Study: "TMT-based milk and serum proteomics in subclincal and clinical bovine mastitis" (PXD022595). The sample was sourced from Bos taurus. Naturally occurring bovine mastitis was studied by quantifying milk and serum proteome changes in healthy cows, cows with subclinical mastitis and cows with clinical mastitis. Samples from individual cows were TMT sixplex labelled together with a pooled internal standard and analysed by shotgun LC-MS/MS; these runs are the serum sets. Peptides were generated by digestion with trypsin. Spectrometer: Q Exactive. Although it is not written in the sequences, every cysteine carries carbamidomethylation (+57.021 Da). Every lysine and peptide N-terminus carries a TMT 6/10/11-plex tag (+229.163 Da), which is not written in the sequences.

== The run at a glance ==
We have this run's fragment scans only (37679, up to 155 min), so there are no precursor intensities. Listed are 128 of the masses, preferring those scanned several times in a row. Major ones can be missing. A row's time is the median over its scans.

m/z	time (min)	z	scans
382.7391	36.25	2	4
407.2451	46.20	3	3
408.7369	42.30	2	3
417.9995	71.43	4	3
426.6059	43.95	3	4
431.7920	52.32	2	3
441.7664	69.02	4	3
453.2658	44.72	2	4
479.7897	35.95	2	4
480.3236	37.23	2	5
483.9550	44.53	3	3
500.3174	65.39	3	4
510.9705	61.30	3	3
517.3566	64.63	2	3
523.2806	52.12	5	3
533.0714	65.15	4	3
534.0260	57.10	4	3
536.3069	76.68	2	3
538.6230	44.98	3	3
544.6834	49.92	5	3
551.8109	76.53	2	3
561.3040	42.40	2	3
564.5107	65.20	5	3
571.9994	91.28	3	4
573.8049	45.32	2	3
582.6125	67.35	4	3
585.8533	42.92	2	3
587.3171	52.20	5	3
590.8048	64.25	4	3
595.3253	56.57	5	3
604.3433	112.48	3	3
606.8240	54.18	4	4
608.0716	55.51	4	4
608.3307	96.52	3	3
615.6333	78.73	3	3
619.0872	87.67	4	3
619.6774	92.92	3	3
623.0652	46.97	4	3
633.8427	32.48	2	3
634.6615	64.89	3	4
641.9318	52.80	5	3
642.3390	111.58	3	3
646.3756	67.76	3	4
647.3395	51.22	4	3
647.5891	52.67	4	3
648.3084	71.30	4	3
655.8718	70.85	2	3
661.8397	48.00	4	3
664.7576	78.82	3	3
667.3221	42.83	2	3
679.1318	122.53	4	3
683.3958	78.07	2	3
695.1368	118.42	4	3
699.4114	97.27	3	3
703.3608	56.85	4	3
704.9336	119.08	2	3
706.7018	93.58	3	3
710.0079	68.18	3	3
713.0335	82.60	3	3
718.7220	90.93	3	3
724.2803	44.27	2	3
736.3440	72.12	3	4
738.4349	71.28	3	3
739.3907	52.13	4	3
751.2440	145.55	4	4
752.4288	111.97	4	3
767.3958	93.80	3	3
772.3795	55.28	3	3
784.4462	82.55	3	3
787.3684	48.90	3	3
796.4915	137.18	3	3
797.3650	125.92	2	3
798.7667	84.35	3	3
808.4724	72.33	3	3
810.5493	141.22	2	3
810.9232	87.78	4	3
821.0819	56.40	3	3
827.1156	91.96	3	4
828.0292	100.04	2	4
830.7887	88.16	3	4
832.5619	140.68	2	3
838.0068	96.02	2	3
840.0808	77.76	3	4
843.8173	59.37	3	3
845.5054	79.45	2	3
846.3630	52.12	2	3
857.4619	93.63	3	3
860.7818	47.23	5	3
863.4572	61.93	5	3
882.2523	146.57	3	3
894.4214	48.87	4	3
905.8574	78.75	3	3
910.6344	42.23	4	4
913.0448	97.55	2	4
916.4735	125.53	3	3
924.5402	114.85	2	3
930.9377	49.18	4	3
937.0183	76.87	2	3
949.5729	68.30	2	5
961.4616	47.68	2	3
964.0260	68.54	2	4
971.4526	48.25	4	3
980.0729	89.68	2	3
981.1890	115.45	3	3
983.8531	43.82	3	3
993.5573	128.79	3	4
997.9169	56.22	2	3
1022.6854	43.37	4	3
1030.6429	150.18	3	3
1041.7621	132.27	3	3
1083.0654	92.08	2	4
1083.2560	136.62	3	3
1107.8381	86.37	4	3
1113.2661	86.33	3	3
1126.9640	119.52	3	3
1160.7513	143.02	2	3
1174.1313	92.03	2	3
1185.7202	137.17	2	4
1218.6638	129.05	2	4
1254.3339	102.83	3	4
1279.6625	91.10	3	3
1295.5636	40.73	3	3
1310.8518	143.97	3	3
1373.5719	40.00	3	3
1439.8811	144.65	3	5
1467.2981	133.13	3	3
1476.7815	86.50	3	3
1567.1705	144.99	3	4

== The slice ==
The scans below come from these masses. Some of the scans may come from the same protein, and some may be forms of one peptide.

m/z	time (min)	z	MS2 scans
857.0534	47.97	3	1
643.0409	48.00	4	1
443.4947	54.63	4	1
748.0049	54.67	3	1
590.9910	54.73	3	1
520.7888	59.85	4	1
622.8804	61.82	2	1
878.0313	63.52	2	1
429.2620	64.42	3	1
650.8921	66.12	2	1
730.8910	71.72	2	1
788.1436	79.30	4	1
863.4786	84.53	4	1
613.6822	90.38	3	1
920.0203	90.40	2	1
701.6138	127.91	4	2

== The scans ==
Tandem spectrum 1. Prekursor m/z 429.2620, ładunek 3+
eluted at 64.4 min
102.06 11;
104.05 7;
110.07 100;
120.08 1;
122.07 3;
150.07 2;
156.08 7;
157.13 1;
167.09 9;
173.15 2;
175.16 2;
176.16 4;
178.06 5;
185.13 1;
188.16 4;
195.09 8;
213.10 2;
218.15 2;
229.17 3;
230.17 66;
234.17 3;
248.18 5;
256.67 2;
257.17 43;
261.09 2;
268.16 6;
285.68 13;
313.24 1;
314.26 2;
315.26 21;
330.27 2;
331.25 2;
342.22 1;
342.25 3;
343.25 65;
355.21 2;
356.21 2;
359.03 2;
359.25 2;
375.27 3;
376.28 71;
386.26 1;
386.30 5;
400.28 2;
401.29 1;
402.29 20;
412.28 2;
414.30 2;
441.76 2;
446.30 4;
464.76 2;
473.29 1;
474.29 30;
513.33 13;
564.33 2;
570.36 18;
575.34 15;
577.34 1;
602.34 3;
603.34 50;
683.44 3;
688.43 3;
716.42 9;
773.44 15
Identified fragments:
y1 +K	376.28
y2 +H	513.33
y2++	257.17
y3 +G	570.36
y3++	285.68
y4 +L	683.44
y4++	342.22
b1 +L	343.25
b2 +M	474.29
b3 +E	603.34
b4 +L	716.42
b5 +G	773.44
y1-NH3	359.25
a1	315.26
a2	446.30
a3	575.34
a4	688.43
internal GH-CO	167.09
internal GH	195.09
internal ME	261.09
imm(E)	102.06
imm(M)	104.05
imm(H)	110.07
cleaved tag	230.17
Assignment: LMELGHK
How sure: confident
Protein: Glycosylation-dependent cell adhesion molecule 1 (GLYCAM1, P80195)

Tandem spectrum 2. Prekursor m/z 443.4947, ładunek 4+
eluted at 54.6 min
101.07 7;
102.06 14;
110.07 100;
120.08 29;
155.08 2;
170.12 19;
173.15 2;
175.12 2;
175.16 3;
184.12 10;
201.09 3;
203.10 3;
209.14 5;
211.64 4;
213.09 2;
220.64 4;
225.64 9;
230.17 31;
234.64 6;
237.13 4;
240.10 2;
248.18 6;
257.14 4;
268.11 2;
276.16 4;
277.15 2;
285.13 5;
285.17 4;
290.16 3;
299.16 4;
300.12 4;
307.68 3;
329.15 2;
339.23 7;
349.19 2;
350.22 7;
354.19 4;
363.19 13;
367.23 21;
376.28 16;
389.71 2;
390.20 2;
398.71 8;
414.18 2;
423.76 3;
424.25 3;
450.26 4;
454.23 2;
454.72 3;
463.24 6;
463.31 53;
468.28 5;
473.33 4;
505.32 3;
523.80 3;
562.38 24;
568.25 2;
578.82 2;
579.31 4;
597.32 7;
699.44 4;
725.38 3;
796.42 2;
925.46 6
Identified fragments:
y1 +K	376.28
y2 +S	463.31
y3 +V	562.38
y4 +H	699.44
y4++	350.22
y5++ +F	423.76
y7++ +AE	523.80
b1 +H	367.23
b1++	184.12
b2 +T	468.28
b2++	234.64
b3 +E	597.32
b3++	299.16
b4 +Q	725.38
b4++	363.19
b5 +A	796.42
b5++	398.71
b6 +E	925.46
b6++	463.24
y8-H2O++	578.82
b2-H2O	450.26
b2-H2O++	225.64
b3-H2O	579.31
b3-H2O++	290.16
b4-H2O++	354.19
b5-H2O++	389.71
b5-NH3++	390.20
b6-H2O++	454.23
b6-NH3++	454.72
a1	339.23
internal AE	201.09
internal HV-CO	209.14
internal HV	237.13
internal FH-CO	257.14
internal FH	285.13
internal EQA	329.15
internal EFH	414.18
imm(Q)	101.07
imm(E)	102.06
imm(H)	110.07
imm(F)	120.08
cleaved tag	230.17
Assignment: HTEQAEFHVSK
How sure: confident
Protein: Serpin A3-5 (SERPINA3-5, A2I7N1)

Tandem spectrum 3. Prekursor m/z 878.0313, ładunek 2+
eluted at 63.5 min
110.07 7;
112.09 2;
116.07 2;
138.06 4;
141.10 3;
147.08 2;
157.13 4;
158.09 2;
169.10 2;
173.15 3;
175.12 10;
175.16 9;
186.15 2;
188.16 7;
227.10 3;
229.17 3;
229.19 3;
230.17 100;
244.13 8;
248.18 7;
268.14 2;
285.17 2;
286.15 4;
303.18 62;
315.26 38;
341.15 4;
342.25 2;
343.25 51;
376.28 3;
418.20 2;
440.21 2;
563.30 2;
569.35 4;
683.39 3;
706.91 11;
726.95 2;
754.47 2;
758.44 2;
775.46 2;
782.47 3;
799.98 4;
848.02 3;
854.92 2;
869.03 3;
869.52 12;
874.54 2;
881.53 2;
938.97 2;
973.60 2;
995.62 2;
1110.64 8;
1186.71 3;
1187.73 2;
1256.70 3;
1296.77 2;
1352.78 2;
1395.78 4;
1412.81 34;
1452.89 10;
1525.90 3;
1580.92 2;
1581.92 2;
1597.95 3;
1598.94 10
Identified fragments:
y1 +R	175.12
y2 +Q	303.18
y3 +D	418.20
y4 +K	775.46
y5 +V	874.54
y6 +V	973.60
y8 +NV	1186.71
y10 +PE	1412.81
y10++	706.91
b1 +L	343.25
b3 +PE	569.35
b4 +N	683.39
b5 +V	782.47
b6 +V	881.53
b9 +VKD	1452.89
b9++	726.95
y1-NH3	158.09
y2-H2O	285.17
y2-NH3	286.15
y4-NH3	758.44
y10-NH3	1395.78
a1	315.26
a5	754.47
parent-H2O++	869.03
parent-NH3++	869.52
internal PE	227.10
internal PEN	341.15
internal PENV	440.21
imm(R-NH3)	112.09
cleaved tag	230.17
Assignment: LPENVVVKDQR
How sure: confident
Protein: Serpin A3-5 (SERPINA3-5, A2I7N1)

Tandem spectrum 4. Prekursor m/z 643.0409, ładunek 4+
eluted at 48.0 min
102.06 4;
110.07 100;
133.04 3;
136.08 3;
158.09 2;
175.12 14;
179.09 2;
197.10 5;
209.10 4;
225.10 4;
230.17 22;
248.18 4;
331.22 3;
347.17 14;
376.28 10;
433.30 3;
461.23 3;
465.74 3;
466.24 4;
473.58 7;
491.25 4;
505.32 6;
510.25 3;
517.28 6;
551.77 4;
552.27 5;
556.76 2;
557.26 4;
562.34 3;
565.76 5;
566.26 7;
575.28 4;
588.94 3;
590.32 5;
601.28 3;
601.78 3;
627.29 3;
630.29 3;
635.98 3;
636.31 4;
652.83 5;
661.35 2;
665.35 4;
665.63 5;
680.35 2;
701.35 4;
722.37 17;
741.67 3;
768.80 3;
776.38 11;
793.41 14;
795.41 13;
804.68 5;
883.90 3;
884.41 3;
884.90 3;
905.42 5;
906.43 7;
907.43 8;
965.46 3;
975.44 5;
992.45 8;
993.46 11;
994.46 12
Identified fragments:
y1 +R	175.12
y3 +GD	347.17
y5 +ID	575.28
y14++	768.80
b5++	517.28
b9+++	473.58
b12+++ +ACD	588.94
b13+++ +D	627.29
b14+++ +D	665.63
b16+++ +ID	741.67
y1-NH3	158.09
b9-NH3++	701.35
imm(C(cam))	133.04
cleaved tag	230.17
Assignment: DTDKDGRGDACDDDIDGDR
How sure: fairly confident
Protein: Cartilage oligomeric matrix protein (COMP, P35445)

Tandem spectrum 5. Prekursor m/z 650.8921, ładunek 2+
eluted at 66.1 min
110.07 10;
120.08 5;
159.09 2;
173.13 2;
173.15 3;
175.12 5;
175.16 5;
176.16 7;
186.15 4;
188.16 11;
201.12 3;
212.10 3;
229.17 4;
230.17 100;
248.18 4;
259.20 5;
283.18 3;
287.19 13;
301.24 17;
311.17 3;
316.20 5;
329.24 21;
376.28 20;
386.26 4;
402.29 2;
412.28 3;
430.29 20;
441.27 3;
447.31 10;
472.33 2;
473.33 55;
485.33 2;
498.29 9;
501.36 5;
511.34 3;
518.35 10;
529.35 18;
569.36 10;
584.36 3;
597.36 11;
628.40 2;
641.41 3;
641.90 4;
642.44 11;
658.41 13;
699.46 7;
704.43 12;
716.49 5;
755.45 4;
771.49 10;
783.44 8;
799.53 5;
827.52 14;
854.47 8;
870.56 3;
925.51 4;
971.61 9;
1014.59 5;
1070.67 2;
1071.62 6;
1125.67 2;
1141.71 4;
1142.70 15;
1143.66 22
Identified fragments:
y1 +K	376.28
y2 +A	447.31
y3 +A	518.35
y4 +W	704.43
y8	1014.59
b1 +G	287.19
b3 +PG	441.27
b4 +G	498.29
b5 +V	597.36
b6 +W	783.44
b7 +A	854.47
b8 +A	925.51
y2-NH3	430.29
a1	259.20
a5	569.36
internal PGG	212.10
internal PGGV	311.17
imm(W)	159.09
cleaved tag	230.17
Assignment: GPGGVWAAK
How sure: confident
Protein: Serum amyloid A-4 protein (SAA4, Q32L76)

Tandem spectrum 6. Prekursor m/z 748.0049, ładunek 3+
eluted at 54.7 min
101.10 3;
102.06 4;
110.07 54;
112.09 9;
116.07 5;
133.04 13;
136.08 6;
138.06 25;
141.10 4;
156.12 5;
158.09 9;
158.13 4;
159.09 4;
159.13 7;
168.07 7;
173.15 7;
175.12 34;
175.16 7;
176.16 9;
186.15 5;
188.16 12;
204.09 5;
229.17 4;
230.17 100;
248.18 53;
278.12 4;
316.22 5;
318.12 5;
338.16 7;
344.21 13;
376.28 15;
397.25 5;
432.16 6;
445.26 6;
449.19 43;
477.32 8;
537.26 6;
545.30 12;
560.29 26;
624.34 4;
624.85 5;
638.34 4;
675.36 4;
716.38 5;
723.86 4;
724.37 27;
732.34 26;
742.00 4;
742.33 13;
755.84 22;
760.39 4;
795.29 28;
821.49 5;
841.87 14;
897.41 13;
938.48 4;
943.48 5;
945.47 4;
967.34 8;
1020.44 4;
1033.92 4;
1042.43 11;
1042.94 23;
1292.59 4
Identified fragments:
y1 +R	175.12
y3 +NC	449.19
y6 +ACD	795.29
y8 +GD	967.34
y10++ +KW	755.84
y12++ +GD	841.87
b1 +N	344.21
b2 +T	445.26
b3 +D	560.29
b5 +GD	732.34
b6++ +K	545.30
b7++ +W	638.34
b9++ +GD	724.37
b12++ +ACD	897.41
y1-NH3	158.09
y2-NH3	318.12
y3-NH3	432.16
a1	316.22
parent-H2O+++	742.00
parent-NH3+++	742.33
imm(R-NH3)	112.09
imm(C(cam))	133.04
imm(W)	159.09
cleaved tag	230.17
Assignment: NTDGDKWGDACDNCR
How sure: confident
Protein: Cartilage oligomeric matrix protein (COMP, P35445)

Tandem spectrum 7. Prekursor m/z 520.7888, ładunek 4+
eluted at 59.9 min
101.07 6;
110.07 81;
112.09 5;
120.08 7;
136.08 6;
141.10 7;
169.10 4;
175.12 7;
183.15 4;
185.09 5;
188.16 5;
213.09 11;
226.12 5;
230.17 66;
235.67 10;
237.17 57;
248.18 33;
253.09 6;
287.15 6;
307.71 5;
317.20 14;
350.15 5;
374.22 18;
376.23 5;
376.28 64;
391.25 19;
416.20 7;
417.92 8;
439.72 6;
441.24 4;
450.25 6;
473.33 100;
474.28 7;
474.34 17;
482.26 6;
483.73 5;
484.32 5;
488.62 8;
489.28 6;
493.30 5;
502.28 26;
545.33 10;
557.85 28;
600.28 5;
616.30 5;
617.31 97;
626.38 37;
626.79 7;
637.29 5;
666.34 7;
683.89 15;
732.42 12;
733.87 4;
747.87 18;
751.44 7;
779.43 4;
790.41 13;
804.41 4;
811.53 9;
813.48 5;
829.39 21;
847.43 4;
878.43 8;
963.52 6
Identified fragments:
y1 +K	376.28
y2 +P	473.33
y2++	237.17
y6	811.53
y7++ +R	484.32
y8++ +F	557.85
y9++ +H	626.38
y9+++	417.92
y10++ +D	683.89
y11++ +P	732.42
y11+++	488.62
b1 +S	317.20
b2 +G	374.22
b3 +Q	502.28
b4 +D	617.31
b6 +PD	829.39
b7++ +H	483.73
b12++	747.87
b13++ +L	804.41
b4-NH3	600.28
b9-NH3++	626.79
internal PA-CO	141.10
internal PA	169.10
internal DP-CO	185.09
internal DP	213.09
internal PAG	226.12
internal DH	253.09
internal PDH	350.15
internal HFR	441.24
imm(Q)	101.07
imm(H)	110.07
imm(R-NH3)	112.09
imm(F)	120.08
cleaved tag	230.17
Assignment: SGQDPDHFRPAGLPK
How sure: confident
Protein: Serum amyloid A-4 protein (SAA4, Q32L76)

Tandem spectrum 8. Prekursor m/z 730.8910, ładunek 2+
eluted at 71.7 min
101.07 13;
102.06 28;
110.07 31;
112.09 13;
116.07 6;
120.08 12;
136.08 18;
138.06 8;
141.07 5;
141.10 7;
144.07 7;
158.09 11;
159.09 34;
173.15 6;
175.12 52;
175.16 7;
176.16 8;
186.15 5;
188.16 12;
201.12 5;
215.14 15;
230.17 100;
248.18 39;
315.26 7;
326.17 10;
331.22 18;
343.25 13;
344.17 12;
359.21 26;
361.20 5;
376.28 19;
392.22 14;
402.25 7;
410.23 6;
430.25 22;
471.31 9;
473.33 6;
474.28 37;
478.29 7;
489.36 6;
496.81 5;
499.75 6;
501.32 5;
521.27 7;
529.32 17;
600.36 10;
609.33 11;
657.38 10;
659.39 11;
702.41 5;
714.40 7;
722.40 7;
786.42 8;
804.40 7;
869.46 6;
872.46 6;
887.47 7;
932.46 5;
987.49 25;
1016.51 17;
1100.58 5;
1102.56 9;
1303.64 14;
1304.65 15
Identified fragments:
y1 +R	175.12
y2 +W	361.20
y3 +L	474.28
y7	804.40
y8 +Q	932.46
y10 +AV	1102.56
b1 +E	359.21
b2 +A	430.25
b3 +V	529.32
b4 +Q	657.38
b5 +G	714.40
b7 +AS	872.46
b8 +D	987.49
b9 +L	1100.58
y1-NH3	158.09
y2-NH3	344.17
a1	331.22
a2	402.25
a3	501.32
imm(Q)	101.07
imm(E)	102.06
imm(R-NH3)	112.09
imm(W)	159.09
cleaved tag	230.17
Assignment: EAVQGASDLWR
How sure: confident
Protein: Serum amyloid A-4 protein (SAA4, Q32L76)

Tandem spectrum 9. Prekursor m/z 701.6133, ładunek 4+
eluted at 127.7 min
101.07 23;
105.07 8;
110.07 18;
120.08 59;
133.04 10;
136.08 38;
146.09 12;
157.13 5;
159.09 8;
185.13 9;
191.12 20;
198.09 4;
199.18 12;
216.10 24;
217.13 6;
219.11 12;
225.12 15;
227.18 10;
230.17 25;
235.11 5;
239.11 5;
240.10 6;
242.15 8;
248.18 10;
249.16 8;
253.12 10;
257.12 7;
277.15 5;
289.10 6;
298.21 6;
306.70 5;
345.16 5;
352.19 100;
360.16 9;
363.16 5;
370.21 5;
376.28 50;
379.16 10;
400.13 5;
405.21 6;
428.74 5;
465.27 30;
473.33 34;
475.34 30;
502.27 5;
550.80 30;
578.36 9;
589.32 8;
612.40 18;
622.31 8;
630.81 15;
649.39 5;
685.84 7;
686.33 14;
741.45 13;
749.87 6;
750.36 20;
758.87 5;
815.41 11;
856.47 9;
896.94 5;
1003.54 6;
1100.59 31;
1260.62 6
Identified fragments: no assignments
Assignment: none found

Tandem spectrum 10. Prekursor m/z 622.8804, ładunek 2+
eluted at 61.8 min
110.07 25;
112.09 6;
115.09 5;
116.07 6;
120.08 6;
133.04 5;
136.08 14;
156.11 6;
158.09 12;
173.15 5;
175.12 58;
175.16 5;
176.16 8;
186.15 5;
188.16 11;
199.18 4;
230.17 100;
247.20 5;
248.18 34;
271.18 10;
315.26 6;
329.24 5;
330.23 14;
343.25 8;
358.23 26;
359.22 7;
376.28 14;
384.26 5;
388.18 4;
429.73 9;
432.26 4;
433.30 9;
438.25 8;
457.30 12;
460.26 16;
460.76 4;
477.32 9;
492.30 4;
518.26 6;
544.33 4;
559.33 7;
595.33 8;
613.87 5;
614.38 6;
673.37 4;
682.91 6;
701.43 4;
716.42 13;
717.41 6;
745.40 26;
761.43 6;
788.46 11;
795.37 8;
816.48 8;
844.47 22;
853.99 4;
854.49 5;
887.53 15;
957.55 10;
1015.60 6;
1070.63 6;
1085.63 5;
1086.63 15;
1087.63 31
Identified fragments:
y1 +R	175.12
y7	701.43
y8 +S	788.46
y9 +V	887.53
b1 +Q	358.23
b2 +V	457.30
b3 +S	544.33
b6 +SGG	745.40
b7 +V	844.47
b8 +L	957.55
y1-NH3	158.09
y2-NH3	271.18
y3-NH3	384.26
a1	330.23
a6	717.41
a7	816.48
parent-H2O++	613.87
imm(R-NH3)	112.09
cleaved tag	230.17
parent-H2O++ 13C	614.38
Assignment: QVSSGGVLLR
How sure: confident
Protein: C1QC protein (C1QC, Q1RMH5)

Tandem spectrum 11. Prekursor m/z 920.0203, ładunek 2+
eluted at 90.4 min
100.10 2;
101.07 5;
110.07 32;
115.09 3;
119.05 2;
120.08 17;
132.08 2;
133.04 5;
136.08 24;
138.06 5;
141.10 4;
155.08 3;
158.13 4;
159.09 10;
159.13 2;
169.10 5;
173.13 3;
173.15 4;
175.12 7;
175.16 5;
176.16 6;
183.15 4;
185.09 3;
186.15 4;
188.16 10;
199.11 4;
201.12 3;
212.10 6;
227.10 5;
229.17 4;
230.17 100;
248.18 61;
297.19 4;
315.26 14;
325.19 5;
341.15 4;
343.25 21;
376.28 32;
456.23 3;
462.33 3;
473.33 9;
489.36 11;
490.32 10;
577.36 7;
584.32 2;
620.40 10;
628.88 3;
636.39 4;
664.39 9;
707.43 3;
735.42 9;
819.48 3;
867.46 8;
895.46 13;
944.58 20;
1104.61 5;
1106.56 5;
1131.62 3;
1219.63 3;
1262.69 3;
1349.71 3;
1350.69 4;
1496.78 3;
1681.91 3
Identified fragments:
y1 +K	376.28
y2 +L	489.36
y3 +M	620.40
y7	944.58
y8 +C	1104.61
y10 +SA	1262.69
y11 +S	1349.71
y12 +F	1496.78
b1 +L	343.25
b2 +F	490.32
b3 +S	577.36
b4 +S	664.39
b5 +A	735.42
b6 +C	895.46
b9 +PGG	1106.56
b10 +I	1219.63
b11 +M	1350.69
a1	315.26
a2	462.33
a4	636.39
a5	707.43
a6	867.46
internal PGG	212.10
internal PGGI	325.19
internal PGGIM	456.23
imm(F)	120.08
imm(C(cam))	133.04
cleaved tag	230.17
Assignment: LFSSACPGGIMLK
How sure: confident
Protein: Apolipoprotein M (APOM, F1MYX2)

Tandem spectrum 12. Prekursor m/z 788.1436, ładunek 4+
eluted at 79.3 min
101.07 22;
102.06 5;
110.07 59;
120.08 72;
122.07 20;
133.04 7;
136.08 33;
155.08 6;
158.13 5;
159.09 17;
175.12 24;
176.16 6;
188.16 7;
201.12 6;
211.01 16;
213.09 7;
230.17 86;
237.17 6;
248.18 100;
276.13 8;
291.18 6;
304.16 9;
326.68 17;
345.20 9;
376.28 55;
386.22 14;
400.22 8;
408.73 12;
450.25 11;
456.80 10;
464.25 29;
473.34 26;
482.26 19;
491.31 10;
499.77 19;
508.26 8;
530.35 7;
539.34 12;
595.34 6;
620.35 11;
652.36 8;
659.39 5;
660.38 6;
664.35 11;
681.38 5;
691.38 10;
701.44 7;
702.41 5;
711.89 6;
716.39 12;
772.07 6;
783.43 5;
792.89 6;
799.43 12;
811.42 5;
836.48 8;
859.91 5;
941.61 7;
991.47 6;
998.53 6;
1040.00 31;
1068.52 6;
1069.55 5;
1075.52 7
Identified fragments:
y1 +R	175.12
y2 +E	304.16
y6	716.39
y14++	792.89
y18++	991.47
y19++ +P	1040.00
y20++ +A	1075.52
b1 +D	345.20
b2 +H	482.26
b3 +L	595.34
b4 +G	652.36
b4++	326.68
b5 +F	799.43
b5++	400.22
b6++ +Q	464.25
b7 +A	998.53
b7++	499.77
b8 +A	1069.55
imm(Q)	101.07
imm(E)	102.06
imm(H)	110.07
imm(F)	120.08
imm(W)	159.09
cleaved tag	230.17
Assignment: DHLGFQAAPGPQDREPGGAWDLVAEER picked at isotope +2
How sure: confident
Protein: Carboxypeptidase N subunit 2 (CPN2, A6QP30)

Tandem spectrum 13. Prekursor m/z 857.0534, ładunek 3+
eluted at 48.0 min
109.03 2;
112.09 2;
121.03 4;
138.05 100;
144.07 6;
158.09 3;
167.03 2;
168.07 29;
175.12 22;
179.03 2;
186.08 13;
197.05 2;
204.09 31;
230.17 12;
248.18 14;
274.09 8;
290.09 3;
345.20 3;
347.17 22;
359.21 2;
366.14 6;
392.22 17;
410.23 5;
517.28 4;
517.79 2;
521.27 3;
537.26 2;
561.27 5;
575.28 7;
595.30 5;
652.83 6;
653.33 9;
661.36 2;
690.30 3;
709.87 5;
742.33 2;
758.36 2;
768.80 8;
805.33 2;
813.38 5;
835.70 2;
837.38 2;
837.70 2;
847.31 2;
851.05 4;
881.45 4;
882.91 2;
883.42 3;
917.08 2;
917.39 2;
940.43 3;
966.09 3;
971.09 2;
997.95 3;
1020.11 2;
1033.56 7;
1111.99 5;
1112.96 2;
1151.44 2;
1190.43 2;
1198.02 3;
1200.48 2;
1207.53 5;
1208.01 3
Same neutral mass as scan 4, in a different charge state and at about the same time. Recurring here: scan 4's b5++, y1, y3, y5 and y14++.
Identified fragments:
y1 +R	175.12
y3 +GD	347.17
y5 +ID	575.28
y6 +D	690.30
y7 +D	805.33
y10 +ACD	1151.44
y14++	768.80
y18++	1112.96
y18+++	742.33
b1 +D	345.20
b3 +TD	561.27
b5 +KD	1033.56
b5++	517.28
b9++	709.87
b12++ +ACD	882.91
b13++ +D	940.43
b14++ +D	997.95
b16++ +ID	1111.99
b18++ +GD	1198.02
y1-NH3	158.09
parent-H2O+++	851.05
imm(R-NH3)	112.09
cleaved tag	230.17
Assignment: DTDKDGRGDACDDDIDGDR
How sure: confident
Protein: Cartilage oligomeric matrix protein (COMP, P35445)

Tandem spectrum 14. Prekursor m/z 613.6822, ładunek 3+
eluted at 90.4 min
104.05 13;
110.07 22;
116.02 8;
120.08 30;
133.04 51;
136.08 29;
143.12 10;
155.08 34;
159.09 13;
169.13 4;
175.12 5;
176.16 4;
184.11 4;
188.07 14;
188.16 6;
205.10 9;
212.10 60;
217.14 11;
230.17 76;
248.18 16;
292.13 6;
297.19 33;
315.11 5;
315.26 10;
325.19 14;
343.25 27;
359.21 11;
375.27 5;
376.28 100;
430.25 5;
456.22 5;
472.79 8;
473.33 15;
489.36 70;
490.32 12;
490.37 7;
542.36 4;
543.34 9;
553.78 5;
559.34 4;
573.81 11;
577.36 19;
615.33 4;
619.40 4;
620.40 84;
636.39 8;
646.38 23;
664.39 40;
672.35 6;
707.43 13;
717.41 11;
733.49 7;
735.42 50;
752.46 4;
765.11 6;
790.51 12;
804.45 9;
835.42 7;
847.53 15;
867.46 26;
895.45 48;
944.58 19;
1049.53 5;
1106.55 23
Same neutral mass as scan 11, at another charge and at about the same time. Shared peaks include that scan's b4, b5, b6, b9, y1, y2, y3 and y7.
Identified fragments:
y1 +K	376.28
y2 +L	489.36
y3 +M	620.40
y4 +I	733.49
y5 +G	790.51
y6 +G	847.53
y7 +P	944.58
y7++	472.79
b1 +L	343.25
b2 +F	490.32
b3 +S	577.36
b4 +S	664.39
b5 +A	735.42
b6 +C	895.45
b8 +PG	1049.53
b9 +G	1106.55
b3-H2O	559.34
b4-H2O	646.38
b5-H2O	717.41
a1	315.26
a4	636.39
a5	707.43
a6	867.46
internal PG	155.08
internal PGG	212.10
internal CPG	315.11
internal PGGI	325.19
imm(M)	104.05
imm(F)	120.08
imm(C(cam))	133.04
cleaved tag	230.17
Assignment: LFSSACPGGIMLK
How sure: confident
Protein: Apolipoprotein M (APOM, F1MYX2)

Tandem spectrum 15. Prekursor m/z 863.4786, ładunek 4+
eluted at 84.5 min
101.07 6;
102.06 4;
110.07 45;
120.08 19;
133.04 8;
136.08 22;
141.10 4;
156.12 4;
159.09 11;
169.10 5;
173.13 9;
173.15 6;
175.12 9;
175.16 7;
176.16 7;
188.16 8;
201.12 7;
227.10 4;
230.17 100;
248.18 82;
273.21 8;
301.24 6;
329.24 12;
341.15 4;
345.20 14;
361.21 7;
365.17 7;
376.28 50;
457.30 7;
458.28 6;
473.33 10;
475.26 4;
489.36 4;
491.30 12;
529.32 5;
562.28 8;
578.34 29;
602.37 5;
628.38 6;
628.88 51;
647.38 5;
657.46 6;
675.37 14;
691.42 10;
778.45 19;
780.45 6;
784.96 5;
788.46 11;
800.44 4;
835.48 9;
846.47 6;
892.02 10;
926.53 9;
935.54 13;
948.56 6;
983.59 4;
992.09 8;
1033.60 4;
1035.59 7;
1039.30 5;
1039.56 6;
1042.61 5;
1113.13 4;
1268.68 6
Identified fragments:
y1 +K	376.28
y2 +D	491.30
y3 +S	578.34
y4 +L	691.42
y5 +S	778.45
y7 +GL	948.56
y8 +S	1035.59
b6	800.44
b8++ +VK	628.88
b11++ +PSQ	784.96
b12++ +T	835.48
b13++ +L	892.02
b14++ +S	935.54
b15++ +L	992.09
b16++ +T	1042.61
b14-H2O++	926.53
b16-H2O++	1033.60
imm(Q)	101.07
imm(E)	102.06
imm(C(cam))	133.04
cleaved tag	230.17
Assignment: ESGPSLVKPSQTLSLTCTASGLSLSDK
How sure: leaning

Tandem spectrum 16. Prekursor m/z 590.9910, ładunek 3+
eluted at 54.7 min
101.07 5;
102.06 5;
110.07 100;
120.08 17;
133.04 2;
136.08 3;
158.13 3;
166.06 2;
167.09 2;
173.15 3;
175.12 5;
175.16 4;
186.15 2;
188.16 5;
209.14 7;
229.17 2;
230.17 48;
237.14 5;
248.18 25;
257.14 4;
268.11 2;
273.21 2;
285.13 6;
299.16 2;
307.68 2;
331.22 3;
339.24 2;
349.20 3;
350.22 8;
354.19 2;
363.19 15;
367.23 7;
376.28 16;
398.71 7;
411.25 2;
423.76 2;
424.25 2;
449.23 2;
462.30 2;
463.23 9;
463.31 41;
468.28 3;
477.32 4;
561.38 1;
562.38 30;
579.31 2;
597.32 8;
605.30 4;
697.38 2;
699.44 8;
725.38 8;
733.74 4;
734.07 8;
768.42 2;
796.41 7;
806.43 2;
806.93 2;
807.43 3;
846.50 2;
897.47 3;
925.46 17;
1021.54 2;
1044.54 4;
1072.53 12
Same neutral mass as scan 2, in a different charge state and at about the same time. Recurring here: that scan's b6, b6++, y1, y2, y3, y4, y4++ and y5++.
Identified fragments:
y1 +K	376.28
y2 +S	463.31
y3 +V	562.38
y4 +H	699.44
y4++	350.22
y5 +F	846.50
y5++	423.76
b1 +H	367.23
b2 +T	468.28
b3 +E	597.32
b3++	299.16
b4 +Q	725.38
b4++	363.19
b5 +A	796.41
b5++	398.71
b6 +E	925.46
b6++	463.23
b7 +F	1072.53
b8++ +H	605.30
b3-H2O	579.31
b4-H2O++	354.19
a1	339.24
a4	697.38
a5	768.42
a6	897.47
a7	1044.54
internal HV-CO	209.14
internal HV	237.14
internal FH-CO	257.14
internal FH	285.13
imm(Q)	101.07
imm(E)	102.06
imm(H)	110.07
imm(F)	120.08
cleaved tag	230.17
Assignment: HTEQAEFHVSK
How sure: confident
Protein: Serpin A3-5 (SERPINA3-5, A2I7N1)

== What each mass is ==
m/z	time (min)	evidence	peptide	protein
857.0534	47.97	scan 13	DTDKDGRGDACDDDIDGDR	COMP
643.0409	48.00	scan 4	DTDKDGRGDACDDDIDGDR	COMP
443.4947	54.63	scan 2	HTEQAEFHVSK	SERPINA3-5
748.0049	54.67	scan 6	NTDGDKWGDACDNCR	COMP
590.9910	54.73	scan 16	HTEQAEFHVSK	SERPINA3-5
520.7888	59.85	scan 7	SGQDPDHFRPAGLPK	SAA4
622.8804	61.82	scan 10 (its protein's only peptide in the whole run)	QVSSGGVLLR	C1QC (rests on one peptide)
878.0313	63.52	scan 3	LPENVVVKDQR	SERPINA3-5
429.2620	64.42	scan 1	LMELGHK	GLYCAM1
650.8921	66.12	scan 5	GPGGVWAAK	SAA4
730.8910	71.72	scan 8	EAVQGASDLWR	SAA4
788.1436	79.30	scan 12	DHLGFQAAPGPQDREPGGAWDLVAEER picked at isotope +2	CPN2
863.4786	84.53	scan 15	ESGPSLVKPSQTLSLTCTASGLSLSDK (uncertain)	-
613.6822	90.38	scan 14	LFSSACPGGIMLK	APOM
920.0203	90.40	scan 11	LFSSACPGGIMLK	APOM
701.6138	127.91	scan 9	unassigned	-

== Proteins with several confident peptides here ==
- Scans 2, 3 and 16: 2 peptides of Serpin A3-5 (SERPINA3-5, A2I7N1). These scans cover residues 25-35 and 219-229 of its 411 residues.
- Scans 4, 6 and 13: 2 peptides of Cartilage oligomeric matrix protein (COMP, P35445). These scans cover residues 337-351 and 360-378 of its 756 residues.
- Scans 5, 7 and 8: 3 peptides of Serum amyloid A-4 protein (SAA4, Q32L76). These scans cover residues 27-37, 66-74 and 113-127 of its 129 residues.